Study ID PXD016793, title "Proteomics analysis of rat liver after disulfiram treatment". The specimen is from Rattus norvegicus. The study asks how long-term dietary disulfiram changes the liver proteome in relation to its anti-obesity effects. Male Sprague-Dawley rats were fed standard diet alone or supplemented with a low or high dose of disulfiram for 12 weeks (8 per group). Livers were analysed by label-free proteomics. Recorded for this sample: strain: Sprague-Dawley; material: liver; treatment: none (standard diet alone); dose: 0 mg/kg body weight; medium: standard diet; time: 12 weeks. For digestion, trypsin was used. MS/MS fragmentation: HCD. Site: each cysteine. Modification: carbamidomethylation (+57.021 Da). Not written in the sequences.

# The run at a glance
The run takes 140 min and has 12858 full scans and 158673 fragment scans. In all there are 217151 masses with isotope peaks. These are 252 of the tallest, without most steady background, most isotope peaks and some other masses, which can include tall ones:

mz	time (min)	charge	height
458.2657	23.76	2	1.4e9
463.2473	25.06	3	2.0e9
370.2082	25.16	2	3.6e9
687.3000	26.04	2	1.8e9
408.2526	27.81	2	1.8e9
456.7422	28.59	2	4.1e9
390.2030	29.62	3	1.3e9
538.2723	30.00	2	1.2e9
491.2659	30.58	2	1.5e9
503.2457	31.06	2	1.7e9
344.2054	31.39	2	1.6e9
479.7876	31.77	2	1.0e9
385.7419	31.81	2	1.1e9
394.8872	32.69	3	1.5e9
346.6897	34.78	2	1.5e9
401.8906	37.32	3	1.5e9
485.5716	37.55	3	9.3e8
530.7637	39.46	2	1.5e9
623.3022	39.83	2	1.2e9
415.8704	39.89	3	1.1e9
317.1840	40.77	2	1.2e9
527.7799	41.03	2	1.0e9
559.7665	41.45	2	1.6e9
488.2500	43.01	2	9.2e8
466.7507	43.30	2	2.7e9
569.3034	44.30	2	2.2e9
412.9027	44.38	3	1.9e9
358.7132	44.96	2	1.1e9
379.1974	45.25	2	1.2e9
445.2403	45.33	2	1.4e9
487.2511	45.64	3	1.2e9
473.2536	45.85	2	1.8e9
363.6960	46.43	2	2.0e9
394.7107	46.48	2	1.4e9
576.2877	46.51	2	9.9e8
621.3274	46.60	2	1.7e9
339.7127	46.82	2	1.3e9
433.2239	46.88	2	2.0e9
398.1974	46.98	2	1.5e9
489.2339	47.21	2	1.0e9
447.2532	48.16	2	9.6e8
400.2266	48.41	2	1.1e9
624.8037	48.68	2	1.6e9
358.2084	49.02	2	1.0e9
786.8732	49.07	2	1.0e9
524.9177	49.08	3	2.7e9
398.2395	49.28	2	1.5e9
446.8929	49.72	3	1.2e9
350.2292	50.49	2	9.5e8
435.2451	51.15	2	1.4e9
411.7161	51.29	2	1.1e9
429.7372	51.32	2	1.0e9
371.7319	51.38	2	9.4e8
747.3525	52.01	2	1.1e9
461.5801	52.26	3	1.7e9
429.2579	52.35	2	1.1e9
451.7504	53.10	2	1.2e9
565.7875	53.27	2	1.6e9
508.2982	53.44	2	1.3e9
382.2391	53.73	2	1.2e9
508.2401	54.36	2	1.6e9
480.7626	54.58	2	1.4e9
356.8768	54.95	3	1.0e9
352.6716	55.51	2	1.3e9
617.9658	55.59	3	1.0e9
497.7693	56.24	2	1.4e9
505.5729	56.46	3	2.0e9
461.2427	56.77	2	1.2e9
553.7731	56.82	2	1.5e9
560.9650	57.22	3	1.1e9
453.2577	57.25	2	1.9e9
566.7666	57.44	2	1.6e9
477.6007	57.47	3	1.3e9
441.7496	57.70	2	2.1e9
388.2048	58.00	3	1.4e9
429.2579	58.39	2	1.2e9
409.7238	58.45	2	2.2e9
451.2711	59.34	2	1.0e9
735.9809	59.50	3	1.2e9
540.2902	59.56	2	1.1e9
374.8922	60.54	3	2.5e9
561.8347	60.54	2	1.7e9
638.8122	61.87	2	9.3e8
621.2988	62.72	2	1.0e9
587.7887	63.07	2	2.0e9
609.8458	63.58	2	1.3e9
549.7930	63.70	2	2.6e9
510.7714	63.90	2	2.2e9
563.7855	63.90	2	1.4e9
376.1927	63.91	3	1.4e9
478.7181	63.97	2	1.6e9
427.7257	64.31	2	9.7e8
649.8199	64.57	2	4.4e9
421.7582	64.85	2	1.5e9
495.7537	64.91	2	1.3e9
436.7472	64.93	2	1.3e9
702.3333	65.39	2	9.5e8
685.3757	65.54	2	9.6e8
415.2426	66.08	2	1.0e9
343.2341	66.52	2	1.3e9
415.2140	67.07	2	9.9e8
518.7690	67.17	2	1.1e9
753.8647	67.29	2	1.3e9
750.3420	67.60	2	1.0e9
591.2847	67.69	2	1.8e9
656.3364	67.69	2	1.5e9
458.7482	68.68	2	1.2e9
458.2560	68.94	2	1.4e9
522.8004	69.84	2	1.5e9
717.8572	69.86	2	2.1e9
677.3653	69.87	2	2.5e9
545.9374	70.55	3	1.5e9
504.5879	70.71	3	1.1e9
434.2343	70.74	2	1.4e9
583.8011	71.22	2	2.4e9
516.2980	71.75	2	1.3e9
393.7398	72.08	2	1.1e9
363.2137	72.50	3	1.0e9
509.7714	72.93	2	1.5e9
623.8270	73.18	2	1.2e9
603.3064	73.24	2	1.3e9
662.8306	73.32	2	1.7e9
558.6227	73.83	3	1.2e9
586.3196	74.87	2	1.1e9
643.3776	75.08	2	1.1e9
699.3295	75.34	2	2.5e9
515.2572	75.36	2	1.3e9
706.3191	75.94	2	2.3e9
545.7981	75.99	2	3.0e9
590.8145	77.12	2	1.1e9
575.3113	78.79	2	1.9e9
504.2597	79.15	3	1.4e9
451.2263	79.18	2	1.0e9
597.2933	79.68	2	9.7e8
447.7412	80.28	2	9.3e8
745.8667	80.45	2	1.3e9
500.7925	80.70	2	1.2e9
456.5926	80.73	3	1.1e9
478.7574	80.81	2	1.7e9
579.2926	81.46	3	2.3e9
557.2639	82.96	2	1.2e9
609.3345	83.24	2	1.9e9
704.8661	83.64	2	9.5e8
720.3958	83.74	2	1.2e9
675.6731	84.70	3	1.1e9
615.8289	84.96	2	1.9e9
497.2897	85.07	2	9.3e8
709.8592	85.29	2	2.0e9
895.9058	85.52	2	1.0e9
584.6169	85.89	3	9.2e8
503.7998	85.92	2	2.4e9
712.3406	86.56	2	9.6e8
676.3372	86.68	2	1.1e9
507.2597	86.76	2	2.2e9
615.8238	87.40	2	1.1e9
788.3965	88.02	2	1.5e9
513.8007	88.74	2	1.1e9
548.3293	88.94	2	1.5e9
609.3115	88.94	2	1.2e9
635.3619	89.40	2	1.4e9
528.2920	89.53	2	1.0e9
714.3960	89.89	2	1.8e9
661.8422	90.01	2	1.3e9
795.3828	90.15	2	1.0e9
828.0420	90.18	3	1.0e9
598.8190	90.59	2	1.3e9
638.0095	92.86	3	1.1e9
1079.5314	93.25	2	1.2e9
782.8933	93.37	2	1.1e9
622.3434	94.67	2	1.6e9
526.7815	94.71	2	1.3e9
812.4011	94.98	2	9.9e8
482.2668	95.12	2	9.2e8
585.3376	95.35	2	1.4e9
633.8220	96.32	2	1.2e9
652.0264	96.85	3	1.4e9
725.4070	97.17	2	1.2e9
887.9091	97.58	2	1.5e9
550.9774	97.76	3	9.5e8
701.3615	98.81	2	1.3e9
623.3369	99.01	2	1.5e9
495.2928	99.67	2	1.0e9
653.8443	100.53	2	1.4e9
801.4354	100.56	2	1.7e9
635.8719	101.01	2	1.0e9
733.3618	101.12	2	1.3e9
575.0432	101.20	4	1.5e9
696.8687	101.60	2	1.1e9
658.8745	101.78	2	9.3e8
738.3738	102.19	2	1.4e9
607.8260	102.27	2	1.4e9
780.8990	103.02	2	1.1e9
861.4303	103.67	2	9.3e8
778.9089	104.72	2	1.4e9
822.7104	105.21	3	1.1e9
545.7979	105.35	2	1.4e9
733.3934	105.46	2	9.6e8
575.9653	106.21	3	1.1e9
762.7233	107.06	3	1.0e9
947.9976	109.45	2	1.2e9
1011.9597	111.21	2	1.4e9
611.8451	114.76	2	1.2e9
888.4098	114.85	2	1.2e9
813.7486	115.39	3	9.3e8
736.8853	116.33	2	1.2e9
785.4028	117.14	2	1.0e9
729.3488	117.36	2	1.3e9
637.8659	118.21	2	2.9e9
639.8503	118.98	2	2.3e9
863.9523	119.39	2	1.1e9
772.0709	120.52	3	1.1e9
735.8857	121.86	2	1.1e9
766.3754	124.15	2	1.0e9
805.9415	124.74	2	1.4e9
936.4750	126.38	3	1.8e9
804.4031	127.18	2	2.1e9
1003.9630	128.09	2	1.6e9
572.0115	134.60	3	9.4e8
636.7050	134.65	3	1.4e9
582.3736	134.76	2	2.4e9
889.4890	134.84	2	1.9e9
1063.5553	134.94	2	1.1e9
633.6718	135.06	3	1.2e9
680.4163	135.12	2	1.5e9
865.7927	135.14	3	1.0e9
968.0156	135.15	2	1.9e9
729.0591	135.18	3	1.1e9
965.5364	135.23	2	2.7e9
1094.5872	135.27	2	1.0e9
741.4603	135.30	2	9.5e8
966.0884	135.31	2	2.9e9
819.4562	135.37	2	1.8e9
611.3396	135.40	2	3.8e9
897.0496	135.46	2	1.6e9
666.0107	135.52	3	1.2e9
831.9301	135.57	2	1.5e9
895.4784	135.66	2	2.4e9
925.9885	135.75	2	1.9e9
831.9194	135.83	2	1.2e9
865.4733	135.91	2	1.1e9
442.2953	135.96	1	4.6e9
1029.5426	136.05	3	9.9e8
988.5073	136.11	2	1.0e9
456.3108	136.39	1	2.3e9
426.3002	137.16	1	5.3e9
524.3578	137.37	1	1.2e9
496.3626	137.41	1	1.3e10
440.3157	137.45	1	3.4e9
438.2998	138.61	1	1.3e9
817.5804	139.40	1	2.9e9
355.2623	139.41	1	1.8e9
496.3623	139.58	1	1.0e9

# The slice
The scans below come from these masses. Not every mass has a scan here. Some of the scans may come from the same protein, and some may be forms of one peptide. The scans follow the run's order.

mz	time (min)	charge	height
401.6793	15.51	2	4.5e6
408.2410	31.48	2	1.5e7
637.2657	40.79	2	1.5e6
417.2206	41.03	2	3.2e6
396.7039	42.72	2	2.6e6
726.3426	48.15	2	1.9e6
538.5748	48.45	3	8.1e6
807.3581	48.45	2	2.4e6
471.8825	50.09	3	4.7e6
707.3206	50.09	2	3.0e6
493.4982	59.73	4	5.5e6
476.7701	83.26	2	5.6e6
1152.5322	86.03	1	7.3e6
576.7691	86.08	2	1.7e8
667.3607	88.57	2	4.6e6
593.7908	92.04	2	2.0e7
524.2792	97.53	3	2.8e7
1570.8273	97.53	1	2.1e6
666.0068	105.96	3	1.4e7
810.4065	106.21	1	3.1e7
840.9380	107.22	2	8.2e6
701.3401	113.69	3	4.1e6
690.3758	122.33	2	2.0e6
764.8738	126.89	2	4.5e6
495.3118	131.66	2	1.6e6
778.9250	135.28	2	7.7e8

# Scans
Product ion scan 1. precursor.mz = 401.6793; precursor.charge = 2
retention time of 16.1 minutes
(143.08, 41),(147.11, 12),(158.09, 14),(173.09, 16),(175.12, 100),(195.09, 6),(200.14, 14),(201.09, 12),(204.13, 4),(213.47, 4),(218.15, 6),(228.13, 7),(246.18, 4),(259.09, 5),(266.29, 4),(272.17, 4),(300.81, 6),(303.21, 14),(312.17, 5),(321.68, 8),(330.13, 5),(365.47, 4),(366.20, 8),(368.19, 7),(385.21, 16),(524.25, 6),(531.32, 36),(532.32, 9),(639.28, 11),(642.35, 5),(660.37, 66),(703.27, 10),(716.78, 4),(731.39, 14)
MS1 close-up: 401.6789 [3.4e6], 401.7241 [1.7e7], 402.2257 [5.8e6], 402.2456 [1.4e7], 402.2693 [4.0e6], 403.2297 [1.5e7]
Peak labels: no assignments
Candidate: unknown

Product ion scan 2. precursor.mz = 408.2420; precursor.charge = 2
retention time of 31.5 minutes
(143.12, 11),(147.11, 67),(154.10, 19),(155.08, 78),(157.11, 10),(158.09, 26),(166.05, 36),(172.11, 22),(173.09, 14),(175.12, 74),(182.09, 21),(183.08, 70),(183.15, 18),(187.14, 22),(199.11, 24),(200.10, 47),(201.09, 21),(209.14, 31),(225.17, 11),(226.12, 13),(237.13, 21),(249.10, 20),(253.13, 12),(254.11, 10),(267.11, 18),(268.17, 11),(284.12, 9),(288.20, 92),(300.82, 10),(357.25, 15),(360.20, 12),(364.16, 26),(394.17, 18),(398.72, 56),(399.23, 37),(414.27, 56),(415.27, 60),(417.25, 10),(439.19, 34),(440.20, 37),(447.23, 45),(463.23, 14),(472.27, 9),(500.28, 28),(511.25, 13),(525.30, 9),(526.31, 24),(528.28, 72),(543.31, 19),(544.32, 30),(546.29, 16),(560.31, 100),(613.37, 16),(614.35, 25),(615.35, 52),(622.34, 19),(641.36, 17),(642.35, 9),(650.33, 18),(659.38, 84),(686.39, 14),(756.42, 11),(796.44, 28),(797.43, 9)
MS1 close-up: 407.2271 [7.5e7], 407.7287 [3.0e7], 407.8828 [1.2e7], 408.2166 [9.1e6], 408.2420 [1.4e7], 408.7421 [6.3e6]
Peak labels: no assignments
Candidate: not identified

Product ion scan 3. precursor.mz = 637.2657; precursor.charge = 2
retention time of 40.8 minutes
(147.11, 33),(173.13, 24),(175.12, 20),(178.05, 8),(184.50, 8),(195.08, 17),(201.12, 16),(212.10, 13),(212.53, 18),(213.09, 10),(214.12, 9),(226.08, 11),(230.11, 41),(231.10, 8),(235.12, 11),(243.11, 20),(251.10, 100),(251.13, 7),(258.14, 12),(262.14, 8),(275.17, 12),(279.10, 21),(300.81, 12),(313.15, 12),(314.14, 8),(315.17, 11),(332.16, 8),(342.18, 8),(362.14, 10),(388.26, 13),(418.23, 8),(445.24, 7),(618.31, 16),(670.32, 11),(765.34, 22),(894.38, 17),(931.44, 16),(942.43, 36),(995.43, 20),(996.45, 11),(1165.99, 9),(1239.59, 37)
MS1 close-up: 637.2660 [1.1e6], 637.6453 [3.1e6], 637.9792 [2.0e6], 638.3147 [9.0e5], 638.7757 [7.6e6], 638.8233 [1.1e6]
Peak labels: 147.11 [y1], 251.10 [a2], 258.14 [y2-NH3], 275.17 [y2], 279.10 [b2], 362.14 [b3-H2O], 388.26 [y3], 618.31 [y5], 765.34 [y6], 894.38 [y7], 931.44 [y8-CH4SO], 995.43 [y8]
Candidate: DYTEM[+15.9949]N[+0.9840]DLQK
Match confidence: 95%
Source protein: Glutathione peroxidase 1 (Gpx1, P04041)

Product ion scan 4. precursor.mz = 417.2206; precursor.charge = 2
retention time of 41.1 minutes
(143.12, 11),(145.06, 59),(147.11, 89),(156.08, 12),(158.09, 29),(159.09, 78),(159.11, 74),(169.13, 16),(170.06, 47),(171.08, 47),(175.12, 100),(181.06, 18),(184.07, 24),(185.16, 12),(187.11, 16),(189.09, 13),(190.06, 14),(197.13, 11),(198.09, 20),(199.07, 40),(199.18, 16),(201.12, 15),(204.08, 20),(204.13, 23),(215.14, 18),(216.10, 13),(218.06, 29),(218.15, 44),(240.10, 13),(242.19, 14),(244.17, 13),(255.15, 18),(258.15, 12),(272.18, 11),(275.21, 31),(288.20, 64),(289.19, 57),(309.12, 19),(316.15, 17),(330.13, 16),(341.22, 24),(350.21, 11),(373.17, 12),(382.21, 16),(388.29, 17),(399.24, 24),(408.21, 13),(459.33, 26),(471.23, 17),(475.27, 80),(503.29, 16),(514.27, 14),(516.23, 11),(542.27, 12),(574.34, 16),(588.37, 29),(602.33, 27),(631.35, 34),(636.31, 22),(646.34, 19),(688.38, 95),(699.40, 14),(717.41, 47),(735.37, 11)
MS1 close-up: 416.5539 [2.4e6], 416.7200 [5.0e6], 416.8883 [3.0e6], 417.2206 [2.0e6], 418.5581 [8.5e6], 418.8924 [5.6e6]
Peak labels: 145.06 [b2], 147.11 [y1], 159.09 [imm(W)], 184.07 [b3-H2O], 201.12 [y2-NH3], 218.15 [y2], 289.19 [y3], 408.21 [parent-NH3 2+], 475.27 [y4], 574.34 [y5], 631.35 [y6], 688.38 [y7]
Candidate: GSGGVWAAK isolated at M+1
Match confidence: 99%
Source protein: Hermansky-Pudlak syndrome 5 protein homolog (Saa4, Q7TMC3)

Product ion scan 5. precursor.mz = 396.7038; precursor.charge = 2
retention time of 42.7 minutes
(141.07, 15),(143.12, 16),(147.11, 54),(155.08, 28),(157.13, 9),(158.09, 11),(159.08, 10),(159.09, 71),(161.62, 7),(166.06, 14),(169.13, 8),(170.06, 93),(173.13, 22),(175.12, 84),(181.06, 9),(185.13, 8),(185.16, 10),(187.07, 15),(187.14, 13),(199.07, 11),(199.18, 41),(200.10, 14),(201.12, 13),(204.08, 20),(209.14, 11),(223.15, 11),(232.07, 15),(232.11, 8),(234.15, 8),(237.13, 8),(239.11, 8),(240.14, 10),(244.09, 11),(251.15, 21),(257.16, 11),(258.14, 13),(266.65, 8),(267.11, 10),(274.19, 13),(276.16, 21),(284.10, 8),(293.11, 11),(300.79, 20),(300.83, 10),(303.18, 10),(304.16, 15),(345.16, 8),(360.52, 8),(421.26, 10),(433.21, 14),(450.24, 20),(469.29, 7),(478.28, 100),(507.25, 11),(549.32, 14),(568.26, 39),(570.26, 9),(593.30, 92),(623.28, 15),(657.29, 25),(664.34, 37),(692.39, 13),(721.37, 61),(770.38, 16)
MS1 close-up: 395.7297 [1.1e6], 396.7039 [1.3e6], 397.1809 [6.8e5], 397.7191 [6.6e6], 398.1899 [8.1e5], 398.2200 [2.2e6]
Peak labels: 158.09 [y1-NH3], 175.12 [y1], 200.10 [b3], 244.09 [int GAD], 257.16 [y2-NH3], 274.19 [y2], 421.26 [y3], 478.28 [y4], 593.30 [y5], 664.34 [y6], 721.37 [y7]
Candidate: AGADGFVR
Match confidence: 99%
Source protein: Protein HTATIP2 (Htatip2, B0BNF8)

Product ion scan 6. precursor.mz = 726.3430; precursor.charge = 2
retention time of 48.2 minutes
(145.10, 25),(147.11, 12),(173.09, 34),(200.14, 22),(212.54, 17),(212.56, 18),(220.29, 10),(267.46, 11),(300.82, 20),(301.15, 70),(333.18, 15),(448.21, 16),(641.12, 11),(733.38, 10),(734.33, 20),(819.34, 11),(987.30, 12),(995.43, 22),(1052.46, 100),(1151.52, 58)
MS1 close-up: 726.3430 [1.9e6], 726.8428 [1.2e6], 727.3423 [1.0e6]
Peak labels: 145.10 [a2], 147.11 [y1], 173.09 [b2], 301.15 [b3], 333.18 [y3], 448.21 [y4], 734.33 [y7], 995.43 [y10], 1052.46 [y11], 1151.52 [y12]
Candidate: TAQVGGGFTGQDADK
Match confidence: 99%
Source protein: Inositol 1,4,5-trisphosphate-gated calcium channel ITPR2 (Itpr2, P29995)

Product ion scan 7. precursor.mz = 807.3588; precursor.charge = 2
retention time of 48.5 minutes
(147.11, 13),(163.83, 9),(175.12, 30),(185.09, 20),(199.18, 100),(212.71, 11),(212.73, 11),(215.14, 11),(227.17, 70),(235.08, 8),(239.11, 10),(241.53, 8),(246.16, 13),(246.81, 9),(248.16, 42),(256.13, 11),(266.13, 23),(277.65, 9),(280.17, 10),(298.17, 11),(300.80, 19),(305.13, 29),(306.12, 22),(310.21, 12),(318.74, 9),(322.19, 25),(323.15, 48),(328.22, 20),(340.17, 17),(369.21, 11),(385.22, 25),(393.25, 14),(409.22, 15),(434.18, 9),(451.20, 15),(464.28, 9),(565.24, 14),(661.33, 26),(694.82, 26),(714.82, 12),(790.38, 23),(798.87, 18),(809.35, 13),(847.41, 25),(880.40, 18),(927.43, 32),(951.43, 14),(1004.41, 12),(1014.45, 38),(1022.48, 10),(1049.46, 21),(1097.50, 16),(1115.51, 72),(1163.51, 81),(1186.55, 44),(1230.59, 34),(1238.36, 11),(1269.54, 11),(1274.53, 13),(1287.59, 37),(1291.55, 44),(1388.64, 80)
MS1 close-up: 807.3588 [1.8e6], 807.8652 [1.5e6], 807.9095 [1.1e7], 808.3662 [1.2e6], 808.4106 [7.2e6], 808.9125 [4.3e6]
Peak labels: 175.12 [y1], 246.16 [y2], 305.13 [b3-H2O], 306.12 [b3-NH3], 323.15 [b3], 409.22 [y3], 434.18 [b4-NH3], 451.20 [b4], 565.24 [b5], 714.82 [y11 2+], 847.41 [y6], 1049.46 [y8], 1163.51 [y9], 1274.53 [y10-NH3], 1291.55 [y10]
Candidate: ANHQNSDQYFYAR
Match confidence: 99%
Source protein: Hermansky-Pudlak syndrome 5 protein homolog (Saa4, Q7TMC3)

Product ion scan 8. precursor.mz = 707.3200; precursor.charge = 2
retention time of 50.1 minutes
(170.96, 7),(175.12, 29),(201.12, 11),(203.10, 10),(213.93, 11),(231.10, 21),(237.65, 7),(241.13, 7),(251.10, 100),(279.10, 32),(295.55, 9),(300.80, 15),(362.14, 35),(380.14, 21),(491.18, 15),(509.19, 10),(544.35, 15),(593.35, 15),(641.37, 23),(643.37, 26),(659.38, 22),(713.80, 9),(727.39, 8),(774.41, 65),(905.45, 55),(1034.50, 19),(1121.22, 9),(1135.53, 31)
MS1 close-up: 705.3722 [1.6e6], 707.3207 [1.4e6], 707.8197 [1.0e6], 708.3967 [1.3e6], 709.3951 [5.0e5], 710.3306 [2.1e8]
Against scan 3, the neutral mass is about 140.11 Da heavier. Recurring here: scan 3's b2. Shifted by that mass: scan 3's y6 to 905.45 (y7 here), y7 to 1034.50 (y8 here), y8 to 1135.53 (y9 here).
Peak labels: 175.12 [y1], 203.10 [int TE-CO], 231.10 [int TE], 251.10 [a2], 279.10 [b2], 362.14 [b3-H2O], 380.14 [b3], 491.18 [b4-H2O], 509.19 [b4], 544.35 [y4], 641.37 [y5-H2O], 659.38 [y5], 774.41 [y6], 905.45 [y7], 1034.50 [y8], 1135.53 [y9]
Candidate: DYTEMN[+0.9840]DLQKR
Match confidence: 99%
Source protein: Glutathione peroxidase 1 (Gpx1, P04041)

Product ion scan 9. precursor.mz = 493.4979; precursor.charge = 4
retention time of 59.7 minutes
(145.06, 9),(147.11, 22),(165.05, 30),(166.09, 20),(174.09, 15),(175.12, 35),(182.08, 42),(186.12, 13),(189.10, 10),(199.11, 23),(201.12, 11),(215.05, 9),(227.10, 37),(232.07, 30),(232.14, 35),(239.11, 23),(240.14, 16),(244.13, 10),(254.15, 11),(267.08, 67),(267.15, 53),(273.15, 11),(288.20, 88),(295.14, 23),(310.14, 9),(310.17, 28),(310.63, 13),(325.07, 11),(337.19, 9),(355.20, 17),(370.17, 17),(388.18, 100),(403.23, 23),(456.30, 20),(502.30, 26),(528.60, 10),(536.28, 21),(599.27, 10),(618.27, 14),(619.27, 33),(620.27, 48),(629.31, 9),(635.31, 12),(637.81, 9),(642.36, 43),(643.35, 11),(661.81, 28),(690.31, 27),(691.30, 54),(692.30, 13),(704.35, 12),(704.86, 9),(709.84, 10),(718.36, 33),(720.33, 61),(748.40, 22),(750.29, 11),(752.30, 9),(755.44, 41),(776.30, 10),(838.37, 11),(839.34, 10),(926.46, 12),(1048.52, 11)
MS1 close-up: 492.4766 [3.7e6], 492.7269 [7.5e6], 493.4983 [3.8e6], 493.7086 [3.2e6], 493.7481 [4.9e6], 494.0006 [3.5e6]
Peak labels: 145.06 [b2], 182.08 [y1], 273.15 [b3], 295.14 [b8 3+], 310.17 [y2], 337.19 [int PEK-H2O], 355.20 [int PEK], 370.17 [b4-H2O], 388.18 [b4], 528.60 [y13 3+], 536.28 [y4], 599.27 [b6], 661.81 [b12 2+], 709.84 [b13-NH3 2+], 718.36 [b13 2+]
Candidate: SGKDPNHFRPEGLPEKY
Match confidence: 99%
Source protein: Hermansky-Pudlak syndrome 5 protein homolog (Saa4, Q7TMC3)

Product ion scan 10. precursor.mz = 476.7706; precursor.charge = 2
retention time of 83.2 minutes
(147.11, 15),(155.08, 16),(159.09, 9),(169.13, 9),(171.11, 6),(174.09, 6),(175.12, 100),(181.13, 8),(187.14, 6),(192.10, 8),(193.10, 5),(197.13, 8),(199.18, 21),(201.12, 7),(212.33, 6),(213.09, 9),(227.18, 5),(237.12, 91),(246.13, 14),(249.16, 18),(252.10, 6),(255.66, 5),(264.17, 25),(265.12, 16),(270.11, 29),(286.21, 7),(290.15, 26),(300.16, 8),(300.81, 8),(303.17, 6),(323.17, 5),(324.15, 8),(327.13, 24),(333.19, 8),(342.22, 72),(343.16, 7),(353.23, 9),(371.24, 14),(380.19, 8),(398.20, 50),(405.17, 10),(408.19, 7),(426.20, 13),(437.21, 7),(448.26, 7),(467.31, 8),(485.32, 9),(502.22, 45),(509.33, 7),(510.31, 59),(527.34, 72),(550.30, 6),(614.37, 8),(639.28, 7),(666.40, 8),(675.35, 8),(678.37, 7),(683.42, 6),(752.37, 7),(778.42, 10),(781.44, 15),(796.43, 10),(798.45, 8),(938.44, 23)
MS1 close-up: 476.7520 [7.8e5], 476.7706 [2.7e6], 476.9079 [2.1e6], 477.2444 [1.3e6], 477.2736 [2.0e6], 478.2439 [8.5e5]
Peak labels: 155.08 [b2], 169.13 [int VP-CO], 175.12 [y1], 197.13 [int VP], 213.09 [int PD], 252.10 [b3-H2O], 255.66 [y4-NH3 2+], 264.17 [y4 2+], 270.11 [b3], 327.13 [b4], 342.22 [y6 2+], 353.23 [int PVR], 398.20 [a5], 408.19 [b5-H2O], 426.20 [b5], 448.26 [y8 2+], 510.31 [y4-NH3], 527.34 [y4], 666.40 [y6-NH3], 683.42 [y6], 778.42 [b8], 781.44 [y7-NH3], 798.45 [y7]
Candidate: GPDGVPVRR
Match confidence: 99%
Source protein: Glutathione peroxidase 1 (Gpx1, P04041)

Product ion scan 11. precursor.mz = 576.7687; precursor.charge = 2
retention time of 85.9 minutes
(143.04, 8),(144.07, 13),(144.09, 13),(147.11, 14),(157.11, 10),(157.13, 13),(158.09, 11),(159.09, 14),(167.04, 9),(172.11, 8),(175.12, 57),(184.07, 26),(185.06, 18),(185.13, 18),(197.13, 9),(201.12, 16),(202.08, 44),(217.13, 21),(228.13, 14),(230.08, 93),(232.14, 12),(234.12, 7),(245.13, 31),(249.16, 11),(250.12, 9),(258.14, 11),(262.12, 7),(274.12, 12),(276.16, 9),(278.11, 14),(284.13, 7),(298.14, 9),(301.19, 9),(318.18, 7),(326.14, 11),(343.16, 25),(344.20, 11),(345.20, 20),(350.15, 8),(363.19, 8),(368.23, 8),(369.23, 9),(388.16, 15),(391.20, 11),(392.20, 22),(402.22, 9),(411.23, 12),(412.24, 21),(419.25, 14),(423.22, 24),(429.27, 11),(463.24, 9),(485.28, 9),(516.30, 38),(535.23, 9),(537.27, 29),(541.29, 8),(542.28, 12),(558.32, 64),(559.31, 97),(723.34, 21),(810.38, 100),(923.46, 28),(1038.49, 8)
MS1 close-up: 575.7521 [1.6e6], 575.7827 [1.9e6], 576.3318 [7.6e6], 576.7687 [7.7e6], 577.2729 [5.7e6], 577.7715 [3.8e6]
Peak labels: 147.11 [y1], 159.09 [imm(W)], 202.08 [a2], 230.08 [b2], 258.14 [y2-H2O], 276.16 [y2], 326.14 [b3-NH3], 343.16 [b3], 388.16 [int SWN], 423.22 [y3], 535.23 [int SWNF], 537.27 [y4], 723.34 [y5], 810.38 [y6], 923.46 [y7], 1038.49 [y8]
Candidate: NDISWNFEK
Match confidence: 99%
Source protein: Glutathione peroxidase 1 (Gpx1, P04041)

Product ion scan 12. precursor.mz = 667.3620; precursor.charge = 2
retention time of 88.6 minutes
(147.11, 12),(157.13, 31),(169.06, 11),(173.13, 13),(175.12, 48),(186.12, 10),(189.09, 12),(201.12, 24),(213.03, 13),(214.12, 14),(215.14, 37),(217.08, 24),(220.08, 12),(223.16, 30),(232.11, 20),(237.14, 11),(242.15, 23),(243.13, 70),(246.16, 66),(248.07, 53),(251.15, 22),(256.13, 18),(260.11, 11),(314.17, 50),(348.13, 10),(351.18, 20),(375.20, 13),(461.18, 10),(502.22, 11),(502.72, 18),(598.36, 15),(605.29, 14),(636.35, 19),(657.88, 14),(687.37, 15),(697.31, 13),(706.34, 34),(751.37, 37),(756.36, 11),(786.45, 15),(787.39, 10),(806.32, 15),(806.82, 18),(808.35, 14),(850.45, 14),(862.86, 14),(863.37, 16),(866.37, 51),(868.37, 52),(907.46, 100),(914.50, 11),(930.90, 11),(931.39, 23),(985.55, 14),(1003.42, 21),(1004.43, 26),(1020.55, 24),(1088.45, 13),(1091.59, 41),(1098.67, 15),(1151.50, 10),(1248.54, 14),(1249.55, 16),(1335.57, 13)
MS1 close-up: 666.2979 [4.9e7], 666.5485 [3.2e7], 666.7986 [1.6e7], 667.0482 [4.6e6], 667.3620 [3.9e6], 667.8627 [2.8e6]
Peak labels: 175.12 [y1], 215.14 [a2], 243.13 [b2], 314.17 [b3], 636.35 [y5], 751.37 [y6], 907.46 [y8], 1020.55 [y9], 1091.59 [y10]
Candidate: LEALGVDQAVYR
Match confidence: 99%
Source protein: Coiled-coil domain-containing protein 43 (Ccdc43, Q5BK07)
Likely also present: GAISCVNVHICDSPFHCTTEEAR/4 at m/z 665.80, with 242.15 [b3], 246.16 [y2], 375.20 [y3], 605.29 [y5], 706.34 [y6], 866.37 [y7], 1003.42 [y8]

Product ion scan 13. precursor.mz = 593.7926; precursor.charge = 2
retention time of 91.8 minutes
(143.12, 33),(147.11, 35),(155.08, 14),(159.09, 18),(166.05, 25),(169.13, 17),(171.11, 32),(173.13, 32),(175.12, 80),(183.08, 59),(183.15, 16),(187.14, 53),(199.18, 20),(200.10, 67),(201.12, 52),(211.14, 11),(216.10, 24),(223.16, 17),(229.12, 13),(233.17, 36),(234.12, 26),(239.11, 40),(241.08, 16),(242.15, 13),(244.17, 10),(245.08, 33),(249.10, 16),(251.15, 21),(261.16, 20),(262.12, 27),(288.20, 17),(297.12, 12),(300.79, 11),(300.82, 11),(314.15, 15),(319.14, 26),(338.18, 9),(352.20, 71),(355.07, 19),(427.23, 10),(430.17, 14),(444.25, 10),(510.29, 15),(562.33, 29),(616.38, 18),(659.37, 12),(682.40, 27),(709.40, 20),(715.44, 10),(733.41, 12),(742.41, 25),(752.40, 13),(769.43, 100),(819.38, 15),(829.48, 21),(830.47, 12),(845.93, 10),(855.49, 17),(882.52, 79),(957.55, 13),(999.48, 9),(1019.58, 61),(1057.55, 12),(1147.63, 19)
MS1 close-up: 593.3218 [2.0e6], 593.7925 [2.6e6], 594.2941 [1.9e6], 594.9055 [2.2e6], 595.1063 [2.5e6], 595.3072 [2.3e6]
Peak labels: no assignments
Candidate: unknown

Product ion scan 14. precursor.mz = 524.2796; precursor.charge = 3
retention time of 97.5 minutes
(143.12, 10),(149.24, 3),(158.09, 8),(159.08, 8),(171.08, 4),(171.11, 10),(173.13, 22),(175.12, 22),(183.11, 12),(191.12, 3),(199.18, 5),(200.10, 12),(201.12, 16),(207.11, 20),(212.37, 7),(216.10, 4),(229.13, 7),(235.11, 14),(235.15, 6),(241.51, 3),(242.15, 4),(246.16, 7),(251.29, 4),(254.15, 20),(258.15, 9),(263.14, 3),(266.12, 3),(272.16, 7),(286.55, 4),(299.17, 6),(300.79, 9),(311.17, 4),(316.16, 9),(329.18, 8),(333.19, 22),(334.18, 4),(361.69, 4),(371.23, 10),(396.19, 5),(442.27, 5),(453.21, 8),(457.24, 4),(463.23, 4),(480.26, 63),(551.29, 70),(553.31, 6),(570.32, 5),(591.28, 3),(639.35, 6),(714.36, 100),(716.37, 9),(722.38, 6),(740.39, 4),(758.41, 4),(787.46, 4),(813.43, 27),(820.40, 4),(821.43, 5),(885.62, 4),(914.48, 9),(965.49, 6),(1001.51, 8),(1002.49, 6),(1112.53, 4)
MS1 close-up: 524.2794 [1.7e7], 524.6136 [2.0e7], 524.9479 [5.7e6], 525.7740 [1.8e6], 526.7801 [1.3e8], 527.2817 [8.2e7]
Peak labels: 143.12 [int AV-CO], 158.09 [y1-NH3], 159.08 [int SA], 171.11 [int AV], 173.13 [a2], 175.12 [y1], 183.11 [b2-H2O], 200.10 [int AQ], 201.12 [b2], 207.11 [int YA-CO], 216.10 [int QS], 229.13 [y2-NH3], 235.11 [int YA], 235.15 [int VY-CO], 242.15 [int AVA], 246.16 [y2], 254.15 [b3-H2O], 258.15 [int SAV], 263.14 [int VY], 272.16 [b3], 299.17 [int VAQ], 316.16 [y3-NH3], 329.18 [int SAVA], 333.19 [y3], 371.23 [b4], 442.27 [b5], 463.23 [y4-NH3], 480.26 [y4], 551.29 [y5], 570.32 [b6], 639.35 [b7-H2O], 714.36 [y6], 740.39 [b8-H2O], 758.41 [b8], 813.43 [y7], 914.48 [y8], 1001.51 [y9], 1112.53 [y10-NH3]
Candidate: LSAVAQSTVYAFSAR
Match confidence: 99%
Source protein: Glutathione peroxidase 1 (Gpx1, P04041)

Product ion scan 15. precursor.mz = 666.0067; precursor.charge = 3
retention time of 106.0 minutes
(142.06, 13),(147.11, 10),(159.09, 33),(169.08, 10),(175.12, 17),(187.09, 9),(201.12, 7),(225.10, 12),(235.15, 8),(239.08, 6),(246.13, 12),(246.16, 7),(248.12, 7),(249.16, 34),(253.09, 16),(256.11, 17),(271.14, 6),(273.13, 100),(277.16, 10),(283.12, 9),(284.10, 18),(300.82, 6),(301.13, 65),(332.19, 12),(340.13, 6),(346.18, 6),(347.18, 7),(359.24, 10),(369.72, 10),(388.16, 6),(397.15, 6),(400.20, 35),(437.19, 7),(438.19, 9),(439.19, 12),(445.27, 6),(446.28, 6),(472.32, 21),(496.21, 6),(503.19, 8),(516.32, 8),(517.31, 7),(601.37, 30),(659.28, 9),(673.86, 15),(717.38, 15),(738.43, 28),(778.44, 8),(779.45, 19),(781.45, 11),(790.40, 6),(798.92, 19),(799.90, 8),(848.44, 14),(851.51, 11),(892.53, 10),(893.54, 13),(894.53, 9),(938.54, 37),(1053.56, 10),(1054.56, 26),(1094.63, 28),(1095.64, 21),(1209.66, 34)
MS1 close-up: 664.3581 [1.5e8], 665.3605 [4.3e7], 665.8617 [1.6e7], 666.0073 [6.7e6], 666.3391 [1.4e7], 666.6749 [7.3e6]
Peak labels: 159.09 [imm(W)], 175.12 [y1], 201.12 [int SL], 225.10 [int SH], 246.16 [y2], 253.09 [int HD], 273.13 [a2], 283.12 [b2-H2O], 284.10 [b2-NH3], 301.13 [b2], 340.13 [int SHD], 359.24 [y3], 369.72 [y6 2+], 388.16 [int YSH], 397.15 [int SHDG], 400.20 [b3], 472.32 [y4], 503.19 [int YSHD], 601.37 [y5], 673.86 [y12 2+], 717.38 [y13 2+], 738.43 [y6], 790.40 [y14-NH3 2+], 798.92 [y14 2+], 848.44 [y15 2+], 851.51 [y7], 938.54 [y8], 1094.63 [y10], 1209.66 [y11]
Candidate: NWVYSHDGVSLHELLAR
Match confidence: 99%
Source protein: Frataxin, mitochondrial (Fxn, D3ZYW7)

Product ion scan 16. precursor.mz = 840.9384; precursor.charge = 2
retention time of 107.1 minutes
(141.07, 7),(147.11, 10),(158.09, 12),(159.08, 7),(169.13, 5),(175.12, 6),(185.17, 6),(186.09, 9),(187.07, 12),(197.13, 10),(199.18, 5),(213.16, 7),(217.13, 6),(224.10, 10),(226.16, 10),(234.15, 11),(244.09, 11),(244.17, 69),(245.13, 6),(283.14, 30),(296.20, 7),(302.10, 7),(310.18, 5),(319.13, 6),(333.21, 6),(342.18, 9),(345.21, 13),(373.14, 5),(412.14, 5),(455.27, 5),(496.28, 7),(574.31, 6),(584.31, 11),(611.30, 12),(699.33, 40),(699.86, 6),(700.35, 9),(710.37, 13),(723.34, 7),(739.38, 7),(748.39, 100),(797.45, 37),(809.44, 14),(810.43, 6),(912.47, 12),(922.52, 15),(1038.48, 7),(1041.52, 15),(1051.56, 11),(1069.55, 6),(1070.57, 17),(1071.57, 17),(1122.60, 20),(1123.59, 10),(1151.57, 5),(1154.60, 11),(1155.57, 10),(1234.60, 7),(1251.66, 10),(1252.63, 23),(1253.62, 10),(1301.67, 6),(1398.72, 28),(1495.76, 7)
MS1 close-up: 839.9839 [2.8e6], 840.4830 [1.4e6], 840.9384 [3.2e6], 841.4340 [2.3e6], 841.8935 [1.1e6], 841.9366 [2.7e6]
Peak labels: 147.11 [y1], 158.09 [a2], 186.09 [b2], 217.13 [int PF-CO], 226.16 [y2-H2O], 244.17 [y2], 245.13 [int PF], 283.14 [b3], 342.18 [int PPF], 345.21 [y3], 455.27 [int PPFL], 584.31 [int PPFLE], 699.33 [int PPFLED], 699.86 [y12 2+], 739.38 [y13-H2O 2+], 748.39 [y13 2+], 797.45 [y7], 912.47 [y8], 1041.52 [y9], 1154.60 [y10], 1301.67 [y11], 1398.72 [y12], 1495.76 [y13]
Candidate: NAPPFLEDPNQLTPK
Match confidence: 90%
Source protein: Translocase of inner mitochondrial membrane 17b (Timm17b, A0A8J8XD91)
Likely also present: GEDQEAELVVDYVSK/2 at m/z 840.90, with 187.07 [b2], 234.15 [y2], 302.10 [b3], 333.21 [y3], 496.28 [y4], 611.30 [y5], 710.37 [y6], 809.44 [y7], 922.52 [y8], 1122.60 [y10]

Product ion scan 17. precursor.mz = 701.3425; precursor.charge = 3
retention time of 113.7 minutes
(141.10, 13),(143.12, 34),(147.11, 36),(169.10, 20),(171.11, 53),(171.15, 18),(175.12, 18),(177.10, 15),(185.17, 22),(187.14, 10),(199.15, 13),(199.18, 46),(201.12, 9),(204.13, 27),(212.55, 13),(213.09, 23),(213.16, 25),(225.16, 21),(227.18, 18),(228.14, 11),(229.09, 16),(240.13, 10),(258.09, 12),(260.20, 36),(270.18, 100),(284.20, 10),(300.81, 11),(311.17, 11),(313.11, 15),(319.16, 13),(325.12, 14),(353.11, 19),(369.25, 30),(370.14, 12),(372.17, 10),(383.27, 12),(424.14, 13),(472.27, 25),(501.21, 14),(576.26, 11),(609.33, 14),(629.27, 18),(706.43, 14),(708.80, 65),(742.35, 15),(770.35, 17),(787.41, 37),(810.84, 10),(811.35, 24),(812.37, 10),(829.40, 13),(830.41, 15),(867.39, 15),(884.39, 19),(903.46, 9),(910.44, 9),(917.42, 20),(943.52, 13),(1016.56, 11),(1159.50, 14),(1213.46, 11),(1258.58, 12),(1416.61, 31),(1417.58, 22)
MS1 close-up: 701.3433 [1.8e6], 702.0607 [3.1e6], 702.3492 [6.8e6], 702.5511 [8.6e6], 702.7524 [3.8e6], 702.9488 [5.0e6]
Peak labels: 143.12 [a2], 147.11 [y1], 171.11 [b2], 204.13 [y2], 270.18 [b3], 319.16 [y3], 369.25 [b4], 576.26 [y5], 708.80 [y12 2+], 770.35 [y7], 810.84 [y14 2+], 867.39 [y15 2+], 917.42 [y8], 1159.50 [y10], 1416.61 [y12]
Candidate: GLVVLGFPCNQFGHQEN[+0.9840]GK
Match confidence: 99%
Source protein: Glutathione peroxidase 1 (Gpx1, P04041)

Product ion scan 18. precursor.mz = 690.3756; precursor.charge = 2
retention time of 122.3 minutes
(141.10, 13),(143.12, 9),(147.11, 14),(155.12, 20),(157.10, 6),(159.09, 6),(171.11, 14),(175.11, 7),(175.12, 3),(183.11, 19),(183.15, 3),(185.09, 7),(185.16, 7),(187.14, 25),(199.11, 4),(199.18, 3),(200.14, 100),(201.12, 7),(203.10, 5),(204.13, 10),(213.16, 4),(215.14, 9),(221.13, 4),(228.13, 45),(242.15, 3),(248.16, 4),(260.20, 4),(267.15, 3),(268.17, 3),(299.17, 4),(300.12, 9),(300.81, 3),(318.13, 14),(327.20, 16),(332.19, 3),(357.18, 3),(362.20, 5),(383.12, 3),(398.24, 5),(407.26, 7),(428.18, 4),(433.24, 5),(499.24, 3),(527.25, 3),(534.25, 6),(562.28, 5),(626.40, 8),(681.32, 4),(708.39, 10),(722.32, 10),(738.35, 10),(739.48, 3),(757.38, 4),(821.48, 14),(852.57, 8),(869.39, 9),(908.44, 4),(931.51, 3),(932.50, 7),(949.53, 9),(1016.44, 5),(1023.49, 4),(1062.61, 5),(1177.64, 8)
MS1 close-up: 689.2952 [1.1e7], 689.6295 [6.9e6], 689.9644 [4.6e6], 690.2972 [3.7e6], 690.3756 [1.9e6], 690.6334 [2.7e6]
Peak labels: 147.11 [y1], 175.11 [a2], 185.09 [b2-H2O], 203.10 [b2], 260.20 [y2], 300.12 [b3-H2O], 318.13 [b3], 357.18 [int DLQ], 407.26 [y3], 708.39 [y6], 821.48 [y7], 932.50 [y8-NH3], 949.53 [y8], 1062.61 [y9], 1177.64 [y10]
Candidate: TTDLQLSDVFLK
Match confidence: 99%
Source protein: Complement component C6 (C6, Q811M5)

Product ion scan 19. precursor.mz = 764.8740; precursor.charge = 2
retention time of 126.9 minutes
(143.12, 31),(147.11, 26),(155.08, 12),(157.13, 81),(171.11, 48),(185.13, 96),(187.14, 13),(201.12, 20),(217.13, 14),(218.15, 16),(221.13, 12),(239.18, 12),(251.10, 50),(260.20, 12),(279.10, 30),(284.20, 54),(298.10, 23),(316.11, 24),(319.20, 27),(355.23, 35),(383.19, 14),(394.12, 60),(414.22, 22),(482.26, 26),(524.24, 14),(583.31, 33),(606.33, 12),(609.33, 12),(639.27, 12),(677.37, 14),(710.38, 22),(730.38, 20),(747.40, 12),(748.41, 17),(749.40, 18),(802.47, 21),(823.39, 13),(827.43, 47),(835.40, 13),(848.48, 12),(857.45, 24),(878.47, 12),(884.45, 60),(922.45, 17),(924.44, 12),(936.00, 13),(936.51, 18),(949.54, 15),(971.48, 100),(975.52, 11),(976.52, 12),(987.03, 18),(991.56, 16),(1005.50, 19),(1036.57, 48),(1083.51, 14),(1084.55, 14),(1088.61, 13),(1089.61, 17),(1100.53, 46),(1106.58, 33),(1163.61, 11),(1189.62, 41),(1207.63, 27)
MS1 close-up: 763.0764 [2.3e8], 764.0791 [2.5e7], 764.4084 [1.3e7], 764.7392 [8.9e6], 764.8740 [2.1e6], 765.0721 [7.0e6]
Peak labels: 147.11 [y1], 251.10 [a2], 260.20 [y2], 279.10 [b2], 394.12 [b3], 802.47 [y8], 949.54 [y9], 1036.57 [y10]
Candidate: DYDVSFGDGVLTIK
Match confidence: 90%
Source protein: Frataxin, mitochondrial (Fxn, D3ZYW7)

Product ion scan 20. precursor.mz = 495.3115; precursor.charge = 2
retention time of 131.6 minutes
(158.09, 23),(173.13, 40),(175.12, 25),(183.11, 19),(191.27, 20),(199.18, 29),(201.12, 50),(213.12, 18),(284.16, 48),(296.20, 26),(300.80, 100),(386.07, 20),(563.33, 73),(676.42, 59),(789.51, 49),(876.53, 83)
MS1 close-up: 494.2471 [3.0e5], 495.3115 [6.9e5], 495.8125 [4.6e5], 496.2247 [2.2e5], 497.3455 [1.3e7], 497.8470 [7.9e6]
Peak labels: 158.09 [y1-NH3], 173.13 [a2], 175.12 [y1], 183.11 [b2-H2O], 201.12 [b2], 296.20 [b3-H2O], 563.33 [y4], 676.42 [y5], 789.51 [y6], 876.53 [y7]
Candidate: ISLIQIFR
Match confidence: 95%
Source protein: Pre-mRNA-processing-splicing factor 8 (Prpf8, G3V6H2)

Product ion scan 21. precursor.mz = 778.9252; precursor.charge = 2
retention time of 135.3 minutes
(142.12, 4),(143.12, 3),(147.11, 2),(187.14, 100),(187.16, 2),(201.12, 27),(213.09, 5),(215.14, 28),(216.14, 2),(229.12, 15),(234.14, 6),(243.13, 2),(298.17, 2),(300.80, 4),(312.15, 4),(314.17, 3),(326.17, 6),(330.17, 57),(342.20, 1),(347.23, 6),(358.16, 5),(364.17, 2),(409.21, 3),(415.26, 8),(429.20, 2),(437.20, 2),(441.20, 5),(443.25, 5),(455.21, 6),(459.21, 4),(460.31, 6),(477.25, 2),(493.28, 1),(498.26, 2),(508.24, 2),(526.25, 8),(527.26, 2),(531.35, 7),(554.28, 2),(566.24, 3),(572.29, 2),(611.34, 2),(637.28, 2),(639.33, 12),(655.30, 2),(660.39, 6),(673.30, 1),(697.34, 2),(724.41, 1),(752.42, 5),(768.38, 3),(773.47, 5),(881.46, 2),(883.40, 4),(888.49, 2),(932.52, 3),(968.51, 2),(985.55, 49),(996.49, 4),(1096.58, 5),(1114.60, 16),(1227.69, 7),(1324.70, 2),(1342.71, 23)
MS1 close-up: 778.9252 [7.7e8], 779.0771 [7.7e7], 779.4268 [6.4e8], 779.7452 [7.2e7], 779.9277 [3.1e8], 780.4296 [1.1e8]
Peak labels: 147.11 [y1], 187.14 [a2], 213.09 [int PD], 215.14 [b2], 229.12 [int ID], 234.14 [y2], 243.13 [int IE], 312.15 [b3-H2O], 314.17 [int IEA], 326.17 [int PDI], 330.17 [b3], 342.20 [int IDI], 347.23 [y3], 358.16 [int DIE], 415.26 [a4], 429.20 [int DIEA], 443.25 [b4], 455.21 [int DIEP], 460.31 [y4], 493.28 [y9 2+], 531.35 [y5], 554.28 [b5-H2O], 572.29 [b5], 639.33 [int PDIEAL], 660.39 [y6], 773.47 [y7], 985.55 [y9], 1096.58 [y10-H2O], 1114.60 [y10], 1227.69 [y11], 1324.70 [y12-H2O], 1342.71 [y12]
Candidate: TIDIEPDIEALLSK
Match confidence: 99%
Source protein: Glutathione peroxidase 1 (Gpx1, P04041)
Likely also present: VTPGSTCAVFGLGGVGLSVVIGCK/3 at m/z 779.08, with 201.12 [b2], 298.17 [b3], 364.17 [y3], 477.25 [y4], 932.52 [y9]

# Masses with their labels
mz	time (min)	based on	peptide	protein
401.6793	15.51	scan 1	unknown	-
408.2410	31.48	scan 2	unknown	-
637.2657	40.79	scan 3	DYTEM[+15.9949]N[+0.9840]DLQK	Gpx1
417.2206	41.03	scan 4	GSGGVWAAK isolated at M+1	Saa4
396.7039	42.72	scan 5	AGADGFVR	Htatip2
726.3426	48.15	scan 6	TAQVGGGFTGQDADK	Itpr2
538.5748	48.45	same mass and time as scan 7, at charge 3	ANHQNSDQYFYAR	Saa4
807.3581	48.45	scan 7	ANHQNSDQYFYAR	Saa4
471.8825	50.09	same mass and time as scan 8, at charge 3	DYTEMN[+0.9840]DLQKR	Gpx1
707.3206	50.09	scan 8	DYTEMN[+0.9840]DLQKR	Gpx1
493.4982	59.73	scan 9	SGKDPNHFRPEGLPEKY	Saa4
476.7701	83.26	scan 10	GPDGVPVRR	Gpx1
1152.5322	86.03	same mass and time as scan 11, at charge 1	NDISWNFEK	Gpx1
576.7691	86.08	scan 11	NDISWNFEK	Gpx1
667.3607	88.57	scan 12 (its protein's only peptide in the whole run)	LEALGVDQAVYR	Ccdc43 (rests on one peptide)
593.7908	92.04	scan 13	unknown	-
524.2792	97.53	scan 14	LSAVAQSTVYAFSAR	Gpx1
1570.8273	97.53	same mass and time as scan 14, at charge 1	LSAVAQSTVYAFSAR	Gpx1
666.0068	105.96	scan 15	NWVYSHDGVSLHELLAR	Fxn
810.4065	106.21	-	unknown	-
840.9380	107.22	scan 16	NAPPFLEDPNQLTPK	Timm17b
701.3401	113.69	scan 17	GLVVLGFPCNQFGHQEN[+0.9840]GK	Gpx1
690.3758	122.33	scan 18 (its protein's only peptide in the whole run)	TTDLQLSDVFLK	C6 (rests on one peptide)
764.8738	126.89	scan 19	DYDVSFGDGVLTIK	Fxn
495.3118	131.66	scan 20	ISLIQIFR	Prpf8
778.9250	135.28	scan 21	TIDIEPDIEALLSK	Gpx1

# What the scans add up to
- Scans 3, 8, 10, 11, 14, 17 and 21: 7 peptides of Glutathione peroxidase 1 (Gpx1, P04041). These scans cover residues 6-20, 53-63, 68-86, 156-164, 168-176 and 183-196 of its 201 residues.
- Scans 4, 7 and 9: 3 peptides of Hermansky-Pudlak syndrome 5 protein homolog (Saa4, Q7TMC3). These scans cover residues 745-757, 766-774 and 814-830 of its 830 residues.
- Scans 15 and 19: 2 peptides of Frataxin, mitochondrial (Fxn, D3ZYW7). These scans cover residues 120-133 and 170-186 of its 208 residues.